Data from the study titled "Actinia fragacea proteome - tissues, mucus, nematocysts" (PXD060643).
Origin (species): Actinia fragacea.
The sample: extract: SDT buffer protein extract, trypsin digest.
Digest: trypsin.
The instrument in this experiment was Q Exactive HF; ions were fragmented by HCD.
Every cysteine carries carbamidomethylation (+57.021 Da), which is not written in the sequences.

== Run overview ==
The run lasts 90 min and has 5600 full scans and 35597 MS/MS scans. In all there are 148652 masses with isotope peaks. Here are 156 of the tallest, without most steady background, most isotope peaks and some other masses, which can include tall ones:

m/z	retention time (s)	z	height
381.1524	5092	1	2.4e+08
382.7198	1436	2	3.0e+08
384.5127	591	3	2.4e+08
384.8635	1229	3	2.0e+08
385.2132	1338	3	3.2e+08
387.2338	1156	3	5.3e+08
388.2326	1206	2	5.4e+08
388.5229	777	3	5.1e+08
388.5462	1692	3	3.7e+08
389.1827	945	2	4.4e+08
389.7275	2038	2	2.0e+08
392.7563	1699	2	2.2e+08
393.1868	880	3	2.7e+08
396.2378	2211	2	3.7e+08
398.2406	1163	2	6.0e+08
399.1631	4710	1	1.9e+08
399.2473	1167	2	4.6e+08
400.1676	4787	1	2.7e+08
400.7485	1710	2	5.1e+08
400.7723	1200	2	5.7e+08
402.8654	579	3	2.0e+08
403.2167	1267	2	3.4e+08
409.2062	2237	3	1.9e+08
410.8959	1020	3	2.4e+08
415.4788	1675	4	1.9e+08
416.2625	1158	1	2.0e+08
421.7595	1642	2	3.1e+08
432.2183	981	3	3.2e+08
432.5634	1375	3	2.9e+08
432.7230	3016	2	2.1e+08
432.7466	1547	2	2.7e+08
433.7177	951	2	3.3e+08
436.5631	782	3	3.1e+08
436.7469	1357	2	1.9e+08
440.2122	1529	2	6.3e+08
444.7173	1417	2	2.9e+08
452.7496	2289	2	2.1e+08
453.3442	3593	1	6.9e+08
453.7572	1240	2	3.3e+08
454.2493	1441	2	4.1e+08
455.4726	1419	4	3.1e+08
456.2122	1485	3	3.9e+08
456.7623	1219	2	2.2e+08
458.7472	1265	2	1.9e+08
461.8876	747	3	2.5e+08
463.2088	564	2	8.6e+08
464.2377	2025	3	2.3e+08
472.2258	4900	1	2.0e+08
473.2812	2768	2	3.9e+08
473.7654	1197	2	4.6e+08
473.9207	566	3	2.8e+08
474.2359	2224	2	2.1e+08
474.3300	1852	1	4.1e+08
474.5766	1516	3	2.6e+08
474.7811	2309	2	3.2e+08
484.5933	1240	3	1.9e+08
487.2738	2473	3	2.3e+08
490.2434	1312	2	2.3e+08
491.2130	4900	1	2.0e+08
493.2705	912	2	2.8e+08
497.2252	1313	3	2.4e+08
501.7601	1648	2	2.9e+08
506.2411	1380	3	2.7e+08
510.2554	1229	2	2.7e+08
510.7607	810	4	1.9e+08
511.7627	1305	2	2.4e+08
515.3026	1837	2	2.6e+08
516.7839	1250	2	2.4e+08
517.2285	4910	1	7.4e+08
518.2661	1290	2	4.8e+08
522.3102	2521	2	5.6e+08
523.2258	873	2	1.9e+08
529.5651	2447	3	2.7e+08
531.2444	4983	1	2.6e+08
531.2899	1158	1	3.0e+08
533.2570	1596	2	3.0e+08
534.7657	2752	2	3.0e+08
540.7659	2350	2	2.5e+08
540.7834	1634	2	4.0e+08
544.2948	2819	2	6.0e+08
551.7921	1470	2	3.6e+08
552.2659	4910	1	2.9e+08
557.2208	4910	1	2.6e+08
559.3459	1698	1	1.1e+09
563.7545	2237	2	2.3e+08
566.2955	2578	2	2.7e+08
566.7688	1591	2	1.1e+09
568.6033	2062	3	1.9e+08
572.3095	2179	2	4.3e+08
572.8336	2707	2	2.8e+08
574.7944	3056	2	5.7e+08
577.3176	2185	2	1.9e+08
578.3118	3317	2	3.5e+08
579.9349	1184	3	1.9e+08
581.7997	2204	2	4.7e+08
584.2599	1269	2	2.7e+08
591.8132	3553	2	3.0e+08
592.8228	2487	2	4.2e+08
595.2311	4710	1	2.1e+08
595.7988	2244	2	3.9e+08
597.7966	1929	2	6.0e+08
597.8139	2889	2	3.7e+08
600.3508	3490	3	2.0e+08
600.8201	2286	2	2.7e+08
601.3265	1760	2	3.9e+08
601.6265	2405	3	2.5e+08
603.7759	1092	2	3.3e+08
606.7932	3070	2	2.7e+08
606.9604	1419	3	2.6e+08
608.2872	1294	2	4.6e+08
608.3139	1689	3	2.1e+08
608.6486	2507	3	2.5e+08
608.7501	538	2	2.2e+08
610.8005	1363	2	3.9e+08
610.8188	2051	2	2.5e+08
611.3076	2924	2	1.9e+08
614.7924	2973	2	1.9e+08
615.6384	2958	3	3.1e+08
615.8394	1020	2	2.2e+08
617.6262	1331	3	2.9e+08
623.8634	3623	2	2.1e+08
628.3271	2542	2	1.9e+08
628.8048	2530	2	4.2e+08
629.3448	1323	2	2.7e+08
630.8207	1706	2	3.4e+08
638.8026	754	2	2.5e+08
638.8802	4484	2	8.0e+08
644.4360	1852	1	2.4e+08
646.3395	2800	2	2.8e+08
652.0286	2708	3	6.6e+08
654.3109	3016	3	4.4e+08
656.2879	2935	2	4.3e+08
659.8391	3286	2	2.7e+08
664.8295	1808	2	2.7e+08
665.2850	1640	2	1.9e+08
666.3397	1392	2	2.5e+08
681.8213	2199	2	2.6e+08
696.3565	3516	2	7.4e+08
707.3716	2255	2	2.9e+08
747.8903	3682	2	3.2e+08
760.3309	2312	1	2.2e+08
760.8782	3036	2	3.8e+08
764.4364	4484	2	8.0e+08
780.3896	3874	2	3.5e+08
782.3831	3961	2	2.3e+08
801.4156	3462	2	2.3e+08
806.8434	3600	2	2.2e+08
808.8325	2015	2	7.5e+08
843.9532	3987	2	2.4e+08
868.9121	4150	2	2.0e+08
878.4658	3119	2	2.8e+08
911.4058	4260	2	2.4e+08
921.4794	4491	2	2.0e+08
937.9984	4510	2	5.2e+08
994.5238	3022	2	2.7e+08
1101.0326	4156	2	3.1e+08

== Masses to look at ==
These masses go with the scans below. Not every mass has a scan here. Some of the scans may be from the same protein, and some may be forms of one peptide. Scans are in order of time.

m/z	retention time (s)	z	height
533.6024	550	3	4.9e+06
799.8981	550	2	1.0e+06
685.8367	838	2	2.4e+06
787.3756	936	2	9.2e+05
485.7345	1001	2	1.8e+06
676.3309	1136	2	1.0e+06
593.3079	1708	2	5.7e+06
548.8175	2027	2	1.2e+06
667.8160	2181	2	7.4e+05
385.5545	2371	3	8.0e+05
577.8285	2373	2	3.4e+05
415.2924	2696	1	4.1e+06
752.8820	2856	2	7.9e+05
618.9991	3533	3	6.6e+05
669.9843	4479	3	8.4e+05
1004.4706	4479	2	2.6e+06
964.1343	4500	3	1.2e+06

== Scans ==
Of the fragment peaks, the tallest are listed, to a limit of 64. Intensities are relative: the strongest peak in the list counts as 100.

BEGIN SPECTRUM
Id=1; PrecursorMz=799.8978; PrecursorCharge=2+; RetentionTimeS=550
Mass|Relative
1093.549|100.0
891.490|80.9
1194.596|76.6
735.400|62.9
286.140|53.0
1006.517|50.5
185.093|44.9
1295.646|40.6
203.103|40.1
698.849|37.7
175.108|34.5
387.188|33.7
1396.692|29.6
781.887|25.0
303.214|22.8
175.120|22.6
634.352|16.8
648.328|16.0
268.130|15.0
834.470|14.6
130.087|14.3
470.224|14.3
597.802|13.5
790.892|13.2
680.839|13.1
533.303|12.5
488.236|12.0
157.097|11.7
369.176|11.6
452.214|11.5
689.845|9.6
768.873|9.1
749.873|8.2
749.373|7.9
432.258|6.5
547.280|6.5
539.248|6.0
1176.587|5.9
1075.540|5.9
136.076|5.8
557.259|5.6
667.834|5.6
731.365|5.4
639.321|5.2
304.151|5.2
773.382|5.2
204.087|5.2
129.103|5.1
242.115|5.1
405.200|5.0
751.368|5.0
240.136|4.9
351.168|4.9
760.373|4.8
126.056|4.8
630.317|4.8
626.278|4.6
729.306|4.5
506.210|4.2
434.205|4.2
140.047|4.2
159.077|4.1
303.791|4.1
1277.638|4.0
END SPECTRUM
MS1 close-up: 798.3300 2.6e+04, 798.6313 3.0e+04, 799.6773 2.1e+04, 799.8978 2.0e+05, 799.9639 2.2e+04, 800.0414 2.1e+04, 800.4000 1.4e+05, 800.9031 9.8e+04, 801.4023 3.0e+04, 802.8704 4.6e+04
Best hit: TTTTTSDGVTTTEKR [near certain]
From: Microtubule-associated protein 1B-like (LOC116297751, A0A6P8IAZ9, Actinia tenebrosa)
Fragment ions: 1093.549 [y10]; 891.490 [y8]; 1194.596 [y11]; 735.400 [y6]; 286.140 [b3-H2O]; 1006.517 [y9]; 185.093 [b2-H2O]; 1295.646 [y12]; 203.103 [b2]; 698.849 [y13²⁺]; 175.108 [a2]; 387.188 [b4-H2O]; 1396.692 [y13]; 303.214 [y2]; 175.120 [y1]; 634.352 [y5]; 648.328 [y12²⁺]; 834.470 [y7]; 597.802 [y11²⁺]; 790.892 [p-H2O²⁺]; 533.303 [y4]; 488.236 [b5-H2O]; 157.097 [int GV]; 689.845 [y13-H2O²⁺]; 749.873 [y14²⁺ M+1]; 749.373 [y14²⁺]; 432.258 [y3]; 547.280 [y10²⁺]; 1176.587 [y11-H2O]; 1075.540 [y10-H2O]; 639.321 [y12-H2O²⁺]; 304.151 [b3]; 129.103 [int GV-CO]; 405.200 [b4]; 1277.638 [y12-H2O]

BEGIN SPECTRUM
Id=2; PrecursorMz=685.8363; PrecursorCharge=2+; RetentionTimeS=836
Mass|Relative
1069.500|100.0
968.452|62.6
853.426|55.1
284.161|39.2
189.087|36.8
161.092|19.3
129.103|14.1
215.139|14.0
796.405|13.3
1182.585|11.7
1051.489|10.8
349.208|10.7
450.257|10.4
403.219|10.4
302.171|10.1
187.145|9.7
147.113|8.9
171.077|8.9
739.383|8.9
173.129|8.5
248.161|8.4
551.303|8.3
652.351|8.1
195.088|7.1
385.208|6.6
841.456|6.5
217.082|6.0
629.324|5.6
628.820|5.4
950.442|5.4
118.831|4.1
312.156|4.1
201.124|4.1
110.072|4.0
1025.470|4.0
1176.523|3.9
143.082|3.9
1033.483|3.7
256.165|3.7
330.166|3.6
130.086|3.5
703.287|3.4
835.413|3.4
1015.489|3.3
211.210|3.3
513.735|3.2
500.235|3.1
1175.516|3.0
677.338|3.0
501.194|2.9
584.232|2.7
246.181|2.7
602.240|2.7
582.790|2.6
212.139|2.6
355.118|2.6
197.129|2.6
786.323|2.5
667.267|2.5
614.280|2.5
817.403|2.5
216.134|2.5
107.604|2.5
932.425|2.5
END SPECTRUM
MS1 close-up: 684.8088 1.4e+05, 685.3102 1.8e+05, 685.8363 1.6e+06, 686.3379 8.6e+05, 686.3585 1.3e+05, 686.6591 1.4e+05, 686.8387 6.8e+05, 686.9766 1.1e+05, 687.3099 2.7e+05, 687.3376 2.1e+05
Best hit: TSITDGGSTTTTTK [near certain]
From: Microtubule-associated protein 1B-like (LOC116297751, A0A6P8IAZ9, Actinia tenebrosa)
Fragment ions: 1069.500 [y11]; 968.452 [y10]; 853.426 [y9]; 284.161 [b3-H2O]; 189.087 [b2]; 161.092 [a2]; 129.103 [y1-H2O]; 215.139 [int IT]; 796.405 [y8]; 1182.585 [y12]; 1051.489 [y11-H2O]; 349.208 [y3]; 450.257 [y4]; 403.219 [b4]; 302.171 [b3]; 187.145 [int IT-CO]; 147.113 [y1]; 171.077 [b2-H2O]; 739.383 [y7]; 173.129 [int SI-CO]; 248.161 [y2]; 551.303 [y5]; 652.351 [y6]; 385.208 [b4-H2O]; 217.082 [int TD]; 950.442 [y10-H2O]; 312.156 [int ITD-H2O]; 201.124 [int SI]; 330.166 [int ITD]; 130.086 [y1-NH3]; 835.413 [y9-H2O]; 500.235 [b5-H2O]; 582.790 [y12-H2O²⁺]; 197.129 [int IT-H2O]; 614.280 [b7-H2O]

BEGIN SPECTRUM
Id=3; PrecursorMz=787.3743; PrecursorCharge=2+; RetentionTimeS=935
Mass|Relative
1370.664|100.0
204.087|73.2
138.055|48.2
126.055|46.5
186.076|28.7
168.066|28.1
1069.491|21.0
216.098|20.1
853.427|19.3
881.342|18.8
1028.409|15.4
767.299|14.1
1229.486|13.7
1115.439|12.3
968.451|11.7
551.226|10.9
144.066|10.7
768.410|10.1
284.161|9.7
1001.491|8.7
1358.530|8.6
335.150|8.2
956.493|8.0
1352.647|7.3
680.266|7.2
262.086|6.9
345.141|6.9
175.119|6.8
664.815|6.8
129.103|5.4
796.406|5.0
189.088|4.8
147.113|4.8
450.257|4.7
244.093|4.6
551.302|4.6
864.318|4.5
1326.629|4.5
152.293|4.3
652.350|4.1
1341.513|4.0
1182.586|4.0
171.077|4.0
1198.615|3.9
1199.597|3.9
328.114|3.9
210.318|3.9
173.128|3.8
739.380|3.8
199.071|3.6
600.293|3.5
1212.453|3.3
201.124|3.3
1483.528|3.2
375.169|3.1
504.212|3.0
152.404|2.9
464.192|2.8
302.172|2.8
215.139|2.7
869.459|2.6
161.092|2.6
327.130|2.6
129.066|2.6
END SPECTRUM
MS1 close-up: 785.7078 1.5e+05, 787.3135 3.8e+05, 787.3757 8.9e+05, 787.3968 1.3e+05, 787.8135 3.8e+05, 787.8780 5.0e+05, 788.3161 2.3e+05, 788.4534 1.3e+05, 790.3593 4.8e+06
Best hit: TSITDGGSTTTTTK with O-linked sugar of composition HexNAc1 (+203.079 Da); the site is not settled [very likely]
From: Microtubule-associated protein 1B-like (LOC116297751, A0A6P8IAZ9, Actinia tenebrosa)
Fragment ions: 1370.664 [Y0]; 204.087 [ox HexNAc]; 138.055 [ox HexNAc fragment]; 186.076 [ox HexNAc-H2O]; 168.066 [ox HexNAc-2H2O]; 1069.491 [y11]; 853.427 [y9]; 968.451 [y10]; 144.066 [ox HexNAc fragment]; 284.161 [b3-H2O]; 129.103 [y1-H2O]; 796.406 [y8]; 189.088 [b2]; 147.113 [y1]; 450.257 [y4]; 551.302 [y5]; 652.350 [y6]; 1182.586 [y12]; 171.077 [b2-H2O]; 173.128 [int SI-CO]; 739.380 [y7]; 201.124 [int SI]; 302.172 [b3]; 215.139 [int IT]; 161.092 [a2]

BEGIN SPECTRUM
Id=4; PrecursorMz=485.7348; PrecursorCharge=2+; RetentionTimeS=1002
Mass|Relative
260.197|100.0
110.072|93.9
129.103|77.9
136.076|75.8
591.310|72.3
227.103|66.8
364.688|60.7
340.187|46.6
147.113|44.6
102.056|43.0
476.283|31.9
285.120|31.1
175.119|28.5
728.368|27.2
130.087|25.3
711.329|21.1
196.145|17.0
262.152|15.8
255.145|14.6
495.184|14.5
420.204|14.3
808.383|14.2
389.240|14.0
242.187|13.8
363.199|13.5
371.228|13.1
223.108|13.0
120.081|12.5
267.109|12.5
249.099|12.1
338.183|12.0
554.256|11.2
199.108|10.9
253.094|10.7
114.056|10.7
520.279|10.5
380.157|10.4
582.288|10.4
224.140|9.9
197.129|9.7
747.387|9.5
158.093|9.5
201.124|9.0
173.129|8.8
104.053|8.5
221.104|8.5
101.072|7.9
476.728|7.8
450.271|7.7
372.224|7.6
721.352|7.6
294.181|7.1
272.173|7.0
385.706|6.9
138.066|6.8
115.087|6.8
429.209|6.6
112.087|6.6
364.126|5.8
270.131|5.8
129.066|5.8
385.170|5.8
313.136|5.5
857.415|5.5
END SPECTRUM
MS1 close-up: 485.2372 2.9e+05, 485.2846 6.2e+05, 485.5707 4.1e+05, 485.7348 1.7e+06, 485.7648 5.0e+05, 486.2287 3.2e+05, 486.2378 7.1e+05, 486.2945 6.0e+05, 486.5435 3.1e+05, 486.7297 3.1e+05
Best hit: (+42.01)-AEHDLTSR [near certain]
From: Eukaryotic translation initiation factor 3 subunit E (LOC116297784, A0A6P8I350, Actinia tenebrosa)
Fragment ions: 110.072 [imm. H]; 591.310 [y5]; 364.688 [y6²⁺]; 102.056 [imm. E]; 476.283 [y4]; 175.119 [y1]; 728.368 [y6]; 262.152 [y2]; 495.184 [b4]; 420.204 [y7-H2O²⁺]; 363.199 [y3]; 114.056 [b1]; 380.157 [b3]; 158.093 [y1-NH3]; 476.728 [p-H2O²⁺]; 429.209 [y7²⁺]; 112.087 [imm. R-NH3]; 857.415 [y7]

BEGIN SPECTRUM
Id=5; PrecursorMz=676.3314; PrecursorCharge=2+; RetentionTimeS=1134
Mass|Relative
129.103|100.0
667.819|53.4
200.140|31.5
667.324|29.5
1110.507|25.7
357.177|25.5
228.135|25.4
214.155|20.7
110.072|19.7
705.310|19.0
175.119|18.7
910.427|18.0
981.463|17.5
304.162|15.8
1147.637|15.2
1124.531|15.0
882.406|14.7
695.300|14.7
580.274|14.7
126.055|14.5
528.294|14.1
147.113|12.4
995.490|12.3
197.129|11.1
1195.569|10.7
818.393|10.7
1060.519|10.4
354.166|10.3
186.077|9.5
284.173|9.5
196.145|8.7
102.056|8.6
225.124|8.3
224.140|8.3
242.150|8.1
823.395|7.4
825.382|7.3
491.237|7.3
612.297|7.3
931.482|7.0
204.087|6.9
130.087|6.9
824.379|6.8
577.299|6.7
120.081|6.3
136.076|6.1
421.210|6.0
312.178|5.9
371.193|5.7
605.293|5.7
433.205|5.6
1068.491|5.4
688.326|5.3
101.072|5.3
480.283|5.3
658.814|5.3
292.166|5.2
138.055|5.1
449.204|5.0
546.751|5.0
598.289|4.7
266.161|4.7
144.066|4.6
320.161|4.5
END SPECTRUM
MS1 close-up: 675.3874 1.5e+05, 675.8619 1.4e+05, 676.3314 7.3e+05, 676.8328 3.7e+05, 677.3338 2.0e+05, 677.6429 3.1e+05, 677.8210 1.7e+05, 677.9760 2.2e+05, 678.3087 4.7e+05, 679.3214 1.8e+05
Best hit: QLEASKDFEER [near certain]
From: Microtubule-associated protein 1B-like (LOC116297751, A0A6P8IAZ9, Actinia tenebrosa)
Fragment ions: 667.819 [p-NH3²⁺]; 667.324 [p-H2O²⁺]; 1110.507 [y9]; 214.155 [a2]; 175.119 [y1]; 910.427 [y7]; 981.463 [y8]; 304.162 [y2]; 695.300 [y5]; 580.274 [y4]; 354.166 [b3-NH3]; 102.056 [imm. E]; 225.124 [b2-NH3]; 224.140 [b2-H2O]; 242.150 [b2]; 823.395 [y6]; 491.237 [y8²⁺]; 612.297 [y10²⁺]; 120.081 [imm. F]; 371.193 [b3]; 433.205 [y3]; 101.072 [a1]; 546.751 [y9-H2O²⁺]

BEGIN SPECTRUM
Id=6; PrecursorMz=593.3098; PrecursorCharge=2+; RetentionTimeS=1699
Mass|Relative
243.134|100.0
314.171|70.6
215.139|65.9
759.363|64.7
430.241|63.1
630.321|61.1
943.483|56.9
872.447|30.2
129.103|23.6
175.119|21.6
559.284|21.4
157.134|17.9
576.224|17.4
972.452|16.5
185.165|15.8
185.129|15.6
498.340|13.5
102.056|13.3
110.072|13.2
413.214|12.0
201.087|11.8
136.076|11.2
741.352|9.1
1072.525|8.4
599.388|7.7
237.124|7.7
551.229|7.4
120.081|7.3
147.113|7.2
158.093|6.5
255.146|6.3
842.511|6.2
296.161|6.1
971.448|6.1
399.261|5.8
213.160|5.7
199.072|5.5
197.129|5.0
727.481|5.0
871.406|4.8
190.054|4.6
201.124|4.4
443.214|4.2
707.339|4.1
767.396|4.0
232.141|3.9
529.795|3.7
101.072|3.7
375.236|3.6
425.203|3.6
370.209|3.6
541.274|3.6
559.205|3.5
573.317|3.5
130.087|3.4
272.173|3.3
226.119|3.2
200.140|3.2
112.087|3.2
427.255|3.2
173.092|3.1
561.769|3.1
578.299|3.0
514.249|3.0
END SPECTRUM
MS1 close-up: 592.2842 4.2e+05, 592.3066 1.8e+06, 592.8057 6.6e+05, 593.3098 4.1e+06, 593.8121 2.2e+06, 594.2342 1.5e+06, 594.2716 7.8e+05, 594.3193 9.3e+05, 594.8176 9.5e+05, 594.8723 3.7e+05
Best hit: LEALEAEPTGR [near certain]
From: Microtubule-associated protein 1B-like (LOC116297751, A0A6P8IAZ9, Actinia tenebrosa)
Fragment ions: 243.134 [b2]; 314.171 [b3]; 215.139 [a2]; 759.363 [y7]; 430.241 [y4]; 630.321 [y6]; 943.483 [y9]; 872.447 [y8]; 175.119 [y1]; 559.284 [y5]; 157.134 [int AL-CO]; 185.129 [int AL]; 102.056 [imm. E]; 413.214 [y4-NH3]; 201.087 [int EA]; 741.352 [y7-H2O]; 1072.525 [y10]; 158.093 [y1-NH3]; 296.161 [b3-H2O]; 399.261 [a4]; 443.214 [int EALE]; 232.141 [y2]; 541.274 [y5-H2O]; 112.087 [imm. R-NH3]; 427.255 [b4]; 173.092 [int EA-CO]

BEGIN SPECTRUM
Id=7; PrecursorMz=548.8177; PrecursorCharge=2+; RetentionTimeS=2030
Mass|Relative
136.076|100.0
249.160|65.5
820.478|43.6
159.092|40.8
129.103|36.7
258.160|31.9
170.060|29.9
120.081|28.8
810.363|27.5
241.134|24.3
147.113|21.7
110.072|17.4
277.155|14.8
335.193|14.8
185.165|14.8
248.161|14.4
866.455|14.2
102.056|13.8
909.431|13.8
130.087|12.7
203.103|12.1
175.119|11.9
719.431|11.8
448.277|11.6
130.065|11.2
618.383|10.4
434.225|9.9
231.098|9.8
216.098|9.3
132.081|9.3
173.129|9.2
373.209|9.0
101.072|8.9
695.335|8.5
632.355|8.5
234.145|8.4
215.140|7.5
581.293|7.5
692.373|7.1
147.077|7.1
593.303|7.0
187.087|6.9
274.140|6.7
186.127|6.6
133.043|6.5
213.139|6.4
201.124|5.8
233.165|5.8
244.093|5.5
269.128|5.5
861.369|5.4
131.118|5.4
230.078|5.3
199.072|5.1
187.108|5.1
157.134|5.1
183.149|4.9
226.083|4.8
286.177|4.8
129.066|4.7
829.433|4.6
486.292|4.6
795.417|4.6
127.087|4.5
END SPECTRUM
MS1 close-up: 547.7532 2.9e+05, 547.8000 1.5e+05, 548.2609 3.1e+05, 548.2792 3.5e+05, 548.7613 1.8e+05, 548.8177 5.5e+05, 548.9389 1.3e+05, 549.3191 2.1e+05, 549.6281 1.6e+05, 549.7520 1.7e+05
Best hit: YLTTAVITSK [near certain]
From: Eukaryotic translation initiation factor 3 subunit E (LOC116297784, A0A6P8I350, Actinia tenebrosa)
Fragment ions: 136.076 [imm. Y]; 249.160 [a2]; 820.478 [y8]; 129.103 [y1-H2O]; 147.113 [y1]; 277.155 [b2]; 335.193 [y3]; 130.087 [y1-NH3]; 719.431 [y7]; 448.277 [y4]; 618.383 [y6]; 373.209 [int TTAV]; 234.145 [y2]; 274.140 [int TTA]
Probable second peptide in the scan: WVDNFGETK, 2+, precursor 548.26. Ions: 248.161 [y2]; 434.225 [y4]; 581.293 [y5]; 695.335 [y6]; 810.363 [y7]; 909.431 [y8]

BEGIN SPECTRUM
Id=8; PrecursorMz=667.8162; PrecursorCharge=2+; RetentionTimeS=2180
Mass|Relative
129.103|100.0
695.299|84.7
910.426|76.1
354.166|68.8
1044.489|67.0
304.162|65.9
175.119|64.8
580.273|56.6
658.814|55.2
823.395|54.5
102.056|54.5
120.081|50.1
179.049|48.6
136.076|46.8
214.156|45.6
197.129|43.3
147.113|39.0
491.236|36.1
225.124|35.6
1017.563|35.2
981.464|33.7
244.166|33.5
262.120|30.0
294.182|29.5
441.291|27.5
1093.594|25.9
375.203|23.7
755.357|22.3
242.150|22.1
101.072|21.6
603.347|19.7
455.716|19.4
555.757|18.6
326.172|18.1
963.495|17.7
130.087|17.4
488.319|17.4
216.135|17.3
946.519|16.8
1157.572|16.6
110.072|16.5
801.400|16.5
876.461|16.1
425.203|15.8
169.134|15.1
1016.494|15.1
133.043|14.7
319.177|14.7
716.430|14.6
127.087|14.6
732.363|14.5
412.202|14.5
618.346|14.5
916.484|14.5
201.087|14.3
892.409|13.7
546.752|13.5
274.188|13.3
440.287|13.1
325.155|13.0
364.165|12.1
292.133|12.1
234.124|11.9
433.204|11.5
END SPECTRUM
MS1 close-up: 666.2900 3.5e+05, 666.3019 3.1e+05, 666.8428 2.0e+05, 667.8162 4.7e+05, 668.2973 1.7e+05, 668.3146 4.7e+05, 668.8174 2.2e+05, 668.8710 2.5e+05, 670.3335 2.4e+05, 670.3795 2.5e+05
Compared with scan 5, this peptide measures about 17.03 Da lighter. Recurring here: that scan's y2, y3, y4, y5, y6, y7, y8 and y8²⁺. Moved by the same mass: that scan's b2 to 225.124, b3 to 354.166.
Best hit: (-17.03)-QLEASKDFEER [near certain]
From: Microtubule-associated protein 1B-like (LOC116297751, A0A6P8IAZ9, Actinia tenebrosa)
Fragment ions: 695.299 [y5]; 910.426 [y7]; 354.166 [b3]; 304.162 [y2]; 175.119 [y1]; 580.273 [y4]; 658.814 [p-H2O²⁺]; 823.395 [y6]; 102.056 [imm. E]; 120.081 [imm. F]; 197.129 [a2]; 491.236 [y8²⁺]; 225.124 [b2]; 981.464 [y8]; 755.357 [b7]; 101.072 [imm. Q]; 455.716 [y7²⁺]; 555.757 [y9²⁺]; 326.172 [a3]; 216.135 [int SK]; 425.203 [b4]; 412.202 [y6²⁺]; 201.087 [int EA]; 892.409 [y7-H2O]; 546.752 [y9-H2O²⁺]; 433.204 [y3]

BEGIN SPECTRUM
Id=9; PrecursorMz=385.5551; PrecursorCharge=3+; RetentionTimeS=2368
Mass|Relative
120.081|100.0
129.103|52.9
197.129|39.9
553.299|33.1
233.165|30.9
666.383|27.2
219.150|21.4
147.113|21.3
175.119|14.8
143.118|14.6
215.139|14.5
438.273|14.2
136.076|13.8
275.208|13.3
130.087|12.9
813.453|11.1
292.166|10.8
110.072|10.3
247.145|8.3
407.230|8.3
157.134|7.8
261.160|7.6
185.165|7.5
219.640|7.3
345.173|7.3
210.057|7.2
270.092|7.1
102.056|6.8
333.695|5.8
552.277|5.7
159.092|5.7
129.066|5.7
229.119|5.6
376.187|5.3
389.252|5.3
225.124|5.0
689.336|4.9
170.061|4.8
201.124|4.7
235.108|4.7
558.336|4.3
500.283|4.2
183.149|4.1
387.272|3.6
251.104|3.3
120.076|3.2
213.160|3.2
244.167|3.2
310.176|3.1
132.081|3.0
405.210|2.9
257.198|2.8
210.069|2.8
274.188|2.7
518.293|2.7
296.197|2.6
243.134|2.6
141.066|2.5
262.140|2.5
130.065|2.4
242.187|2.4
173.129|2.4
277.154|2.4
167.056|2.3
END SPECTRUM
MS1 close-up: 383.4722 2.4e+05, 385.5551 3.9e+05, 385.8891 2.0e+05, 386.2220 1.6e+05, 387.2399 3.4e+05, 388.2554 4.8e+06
Best hit: ELVFIDYKK [near certain]
From: tRNA wybutosine-synthesizing protein 5-like (LOC116302340, A0A6P8IL35, Actinia tenebrosa)
Fragment ions: 120.081 [imm. F]; 129.103 [y1-H2O]; 553.299 [y4]; 233.165 [int FI-CO]; 666.383 [y5]; 219.150 [int VF-CO]; 147.113 [y1]; 215.139 [a2]; 438.273 [y3]; 136.076 [imm. Y]; 275.208 [y2]; 130.087 [y1-NH3]; 813.453 [y6]; 292.166 [int YK]; 247.145 [int VF]; 407.230 [y6²⁺]; 261.160 [int FI]; 185.165 [int LV-CO]; 219.640 [y3²⁺]; 102.056 [a1]; 333.695 [y5²⁺]; 229.119 [int ID]; 376.187 [int FID]; 225.124 [b2-H2O]; 201.124 [int ID-CO]; 213.160 [int LV]; 257.198 [y2-H2O]; 243.134 [b2]; 277.154 [y4²⁺]

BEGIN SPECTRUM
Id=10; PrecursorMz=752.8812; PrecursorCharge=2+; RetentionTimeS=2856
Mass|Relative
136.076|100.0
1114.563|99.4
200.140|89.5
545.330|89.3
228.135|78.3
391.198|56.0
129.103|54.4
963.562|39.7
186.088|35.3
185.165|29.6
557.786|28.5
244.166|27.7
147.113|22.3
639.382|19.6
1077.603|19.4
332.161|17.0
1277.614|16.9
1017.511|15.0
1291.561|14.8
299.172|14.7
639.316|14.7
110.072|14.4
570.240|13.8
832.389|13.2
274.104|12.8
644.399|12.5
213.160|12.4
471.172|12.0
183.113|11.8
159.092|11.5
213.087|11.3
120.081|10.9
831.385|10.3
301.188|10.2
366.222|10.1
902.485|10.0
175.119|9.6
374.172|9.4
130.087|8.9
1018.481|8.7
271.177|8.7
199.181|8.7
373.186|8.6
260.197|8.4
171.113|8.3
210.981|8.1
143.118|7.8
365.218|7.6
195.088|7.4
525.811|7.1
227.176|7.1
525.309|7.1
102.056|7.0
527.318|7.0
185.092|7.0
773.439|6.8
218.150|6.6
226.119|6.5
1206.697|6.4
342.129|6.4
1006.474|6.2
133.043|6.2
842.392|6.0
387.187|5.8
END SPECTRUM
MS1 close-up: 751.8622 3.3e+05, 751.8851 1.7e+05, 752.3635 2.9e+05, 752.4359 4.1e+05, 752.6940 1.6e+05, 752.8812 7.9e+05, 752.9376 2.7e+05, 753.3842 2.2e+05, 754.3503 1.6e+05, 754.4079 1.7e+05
Best hit: NLYPDEEVPTSLK [near certain]
From: Eukaryotic translation initiation factor 3 subunit E (LOC116297784, A0A6P8I350, Actinia tenebrosa)
Fragment ions: 136.076 [imm. Y]; 1114.563 [y10]; 200.140 [a2]; 545.330 [y5]; 228.135 [b2]; 391.198 [b3]; 129.103 [y1-H2O]; 557.786 [y10²⁺]; 147.113 [y1]; 1017.511 [y9]; 639.316 [y11²⁺]; 570.240 [int PDEEV]; 644.399 [y6]; 471.172 [int PDEE]; 213.087 [int PD]; 902.485 [y8]; 374.172 [b3-NH3]; 130.087 [y1-NH3]; 373.186 [b3-H2O]; 260.197 [y2]; 102.056 [imm. E]; 527.318 [y5-H2O]; 185.092 [int PD-CO]; 773.439 [y7]; 342.129 [int PDE]

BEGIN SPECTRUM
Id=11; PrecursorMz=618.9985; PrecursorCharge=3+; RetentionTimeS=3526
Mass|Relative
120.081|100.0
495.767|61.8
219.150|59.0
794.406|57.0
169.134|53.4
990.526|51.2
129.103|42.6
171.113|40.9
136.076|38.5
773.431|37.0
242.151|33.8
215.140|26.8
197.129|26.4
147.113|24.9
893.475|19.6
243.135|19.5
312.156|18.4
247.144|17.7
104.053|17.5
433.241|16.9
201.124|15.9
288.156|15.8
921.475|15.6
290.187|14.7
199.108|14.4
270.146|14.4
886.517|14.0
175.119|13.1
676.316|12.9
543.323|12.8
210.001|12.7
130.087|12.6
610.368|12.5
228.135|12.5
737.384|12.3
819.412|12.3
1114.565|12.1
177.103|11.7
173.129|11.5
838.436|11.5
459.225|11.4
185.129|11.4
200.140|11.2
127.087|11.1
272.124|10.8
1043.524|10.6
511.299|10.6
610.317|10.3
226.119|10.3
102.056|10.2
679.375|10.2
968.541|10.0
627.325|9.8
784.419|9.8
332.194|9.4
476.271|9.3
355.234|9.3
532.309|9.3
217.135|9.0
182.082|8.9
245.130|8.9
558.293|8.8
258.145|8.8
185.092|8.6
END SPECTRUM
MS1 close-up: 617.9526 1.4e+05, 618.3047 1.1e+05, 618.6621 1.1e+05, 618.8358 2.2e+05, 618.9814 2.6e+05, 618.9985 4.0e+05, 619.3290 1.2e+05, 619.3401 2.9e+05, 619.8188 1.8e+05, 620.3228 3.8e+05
Best hit: TPPSINLDMIYVNHIK [near certain]
From: Uncharacterized protein LOC116298107 (LOC116309105, A0A6P8JH51, Actinia tenebrosa)
Fragment ions: 129.103 [y1-H2O]; 171.113 [a2]; 136.076 [imm. Y]; 773.431 [y6]; 147.113 [y1]; 104.053 [imm. M]; 199.108 [b2]; 886.517 [y7]; 130.087 [y1-NH3]; 610.368 [y5]; 1114.565 [y9-H2O]; 838.436 [b8]; 511.299 [y4]; 610.317 [b6]

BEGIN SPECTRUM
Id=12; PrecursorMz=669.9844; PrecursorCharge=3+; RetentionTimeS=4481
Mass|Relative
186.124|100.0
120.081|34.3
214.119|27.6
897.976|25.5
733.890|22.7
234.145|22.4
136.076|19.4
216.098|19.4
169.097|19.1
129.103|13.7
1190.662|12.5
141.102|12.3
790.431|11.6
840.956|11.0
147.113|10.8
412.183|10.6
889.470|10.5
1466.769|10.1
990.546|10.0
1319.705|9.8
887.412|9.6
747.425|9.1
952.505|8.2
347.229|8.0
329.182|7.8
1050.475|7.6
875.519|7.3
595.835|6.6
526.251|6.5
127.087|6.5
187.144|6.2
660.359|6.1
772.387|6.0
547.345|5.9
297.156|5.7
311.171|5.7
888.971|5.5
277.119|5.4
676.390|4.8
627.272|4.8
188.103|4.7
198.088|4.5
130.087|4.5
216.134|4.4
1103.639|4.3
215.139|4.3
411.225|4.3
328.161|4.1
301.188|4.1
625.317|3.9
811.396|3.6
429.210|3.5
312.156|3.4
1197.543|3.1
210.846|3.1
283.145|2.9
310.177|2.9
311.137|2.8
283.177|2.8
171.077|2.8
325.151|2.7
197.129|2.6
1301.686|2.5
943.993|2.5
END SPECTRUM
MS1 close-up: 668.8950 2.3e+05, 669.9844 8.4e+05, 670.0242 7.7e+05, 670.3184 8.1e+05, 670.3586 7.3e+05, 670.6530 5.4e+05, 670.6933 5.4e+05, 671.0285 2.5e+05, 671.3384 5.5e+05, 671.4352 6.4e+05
Best hit: TNPAQDLAFYDFVDTYK [near certain]
From: tRNA wybutosine-synthesizing protein 5-like (LOC116302340, A0A6P8IL35, Actinia tenebrosa)
Fragment ions: 120.081 [imm. F]; 136.076 [imm. Y]; 216.098 [b2]; 129.103 [y1-H2O]; 147.113 [y1]; 412.183 [int PAQD]; 887.412 [y7]; 1050.475 [y8]; 526.251 [y4]; 772.387 [y6]; 297.156 [int PAQ]; 627.272 [b6]; 188.103 [a2]; 198.088 [b2-H2O]; 130.087 [y1-NH3]; 411.225 [y3]; 625.317 [y5]; 811.396 [b8]; 1197.543 [y9]; 310.177 [y2]

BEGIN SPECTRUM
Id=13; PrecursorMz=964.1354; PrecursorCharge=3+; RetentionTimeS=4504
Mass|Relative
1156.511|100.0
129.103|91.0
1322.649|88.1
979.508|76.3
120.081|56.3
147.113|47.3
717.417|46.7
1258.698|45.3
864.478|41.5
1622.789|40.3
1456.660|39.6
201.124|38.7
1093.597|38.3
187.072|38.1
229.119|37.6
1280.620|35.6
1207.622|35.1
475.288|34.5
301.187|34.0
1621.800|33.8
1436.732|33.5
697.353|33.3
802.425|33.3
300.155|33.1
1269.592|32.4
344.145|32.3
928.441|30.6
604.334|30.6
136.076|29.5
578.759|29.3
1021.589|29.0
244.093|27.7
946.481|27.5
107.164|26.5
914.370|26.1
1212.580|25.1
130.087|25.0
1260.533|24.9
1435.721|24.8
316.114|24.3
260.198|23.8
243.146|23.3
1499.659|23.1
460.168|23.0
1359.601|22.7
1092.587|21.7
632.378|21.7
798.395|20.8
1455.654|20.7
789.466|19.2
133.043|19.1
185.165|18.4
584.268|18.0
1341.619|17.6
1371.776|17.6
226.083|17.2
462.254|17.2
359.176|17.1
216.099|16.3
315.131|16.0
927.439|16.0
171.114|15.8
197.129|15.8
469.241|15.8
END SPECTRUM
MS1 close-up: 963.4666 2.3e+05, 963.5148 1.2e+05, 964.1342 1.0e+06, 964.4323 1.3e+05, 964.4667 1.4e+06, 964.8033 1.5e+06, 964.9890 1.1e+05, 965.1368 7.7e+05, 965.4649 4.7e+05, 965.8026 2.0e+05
Best hit: KNPEDLTENDIGEIDDLDFLENTLK [near certain]
From: Microtubule-associated protein 1B-like (LOC116297751, A0A6P8IAZ9, Actinia tenebrosa)
Fragment ions: 1156.511 [b10]; 129.103 [y1-H2O]; 1322.649 [y11]; 979.508 [y8]; 120.081 [imm. F]; 147.113 [y1]; 717.417 [y6]; 864.478 [y7]; 201.124 [int DL-CO]; 187.072 [int GE]; 229.119 [int DL]; 1207.622 [y10]; 475.288 [y4]; 1621.800 [y14]; 1436.732 [y12 M+1]; 697.353 [b6]; 300.155 [int IGE]; 1269.592 [b11]; 344.145 [int IDD]; 604.334 [y5]; 578.759 [b10²⁺]; 244.093 [int EN]; 130.087 [y1-NH3]; 1435.721 [y12]; 260.198 [y2]; 243.146 [b2]; 460.168 [int TEND]; 1092.587 [y9]; 798.395 [b7]; 1455.654 [b13]; 584.268 [b5]; 226.083 [int EN-H2O]; 216.099 [int NT]; 927.439 [b8]; 171.114 [int IG]; 469.241 [b4]

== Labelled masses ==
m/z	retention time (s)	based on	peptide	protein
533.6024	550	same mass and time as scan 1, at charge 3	TTTTTSDGVTTTEKR	Microtubule-associated protein 1B-like (A0A6P8IAZ9)
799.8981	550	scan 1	TTTTTSDGVTTTEKR	Microtubule-associated protein 1B-like (A0A6P8IAZ9)
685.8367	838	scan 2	TSITDGGSTTTTTK	Microtubule-associated protein 1B-like (A0A6P8IAZ9)
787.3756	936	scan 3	TSITDGGSTTTTTK plus O-linked sugar of composition HexNAc1 (+203.079 Da), site not determined	Microtubule-associated protein 1B-like (A0A6P8IAZ9)
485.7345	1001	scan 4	(+42.01)-AEHDLTSR	Eukaryotic translation initiation factor 3 subunit E (A0A6P8I350)
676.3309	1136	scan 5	QLEASKDFEER	Microtubule-associated protein 1B-like (A0A6P8IAZ9)
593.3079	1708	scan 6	LEALEAEPTGR	Microtubule-associated protein 1B-like (A0A6P8IAZ9)
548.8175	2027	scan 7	YLTTAVITSK	Eukaryotic translation initiation factor 3 subunit E (A0A6P8I350)
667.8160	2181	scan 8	(-17.03)-QLEASKDFEER	Microtubule-associated protein 1B-like (A0A6P8IAZ9)
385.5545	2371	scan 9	ELVFIDYKK	tRNA wybutosine-synthesizing protein 5-like (A0A6P8IL35)
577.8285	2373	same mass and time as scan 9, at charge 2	ELVFIDYKK	tRNA wybutosine-synthesizing protein 5-like (A0A6P8IL35)
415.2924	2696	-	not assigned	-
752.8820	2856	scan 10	NLYPDEEVPTSLK	Eukaryotic translation initiation factor 3 subunit E (A0A6P8I350)
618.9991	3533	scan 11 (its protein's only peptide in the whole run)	TPPSINLDMIYVNHIK	Uncharacterized protein LOC116298107 (A0A6P8JH51) (rests on one peptide)
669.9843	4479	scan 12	TNPAQDLAFYDFVDTYK	tRNA wybutosine-synthesizing protein 5-like (A0A6P8IL35)
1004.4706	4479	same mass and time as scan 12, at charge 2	TNPAQDLAFYDFVDTYK	tRNA wybutosine-synthesizing protein 5-like (A0A6P8IL35)
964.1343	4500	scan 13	KNPEDLTENDIGEIDDLDFLENTLK	Microtubule-associated protein 1B-like (A0A6P8IAZ9)

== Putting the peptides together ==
- Scans 1, 2, 3, 5, 6, 8 and 13: 5 peptides of Microtubule-associated protein 1B-like (LOC116297751, A0A6P8IAZ9, Actinia tenebrosa). These scans cover residues 11-21, 36-46, 59-73, 151-175 and 694-707 of its 908 residues.
- Scans 4, 7 and 10: 3 peptides of Eukaryotic translation initiation factor 3 subunit E (LOC116297784, A0A6P8I350, Actinia tenebrosa). These scans cover residues 2-9, 60-72 and 257-266 of its 446 residues.
- Scans 9 and 12: 2 peptides of tRNA wybutosine-synthesizing protein 5-like (LOC116302340, A0A6P8IL35, Actinia tenebrosa). These scans cover residues 115-131 and 198-206 of its 436 residues.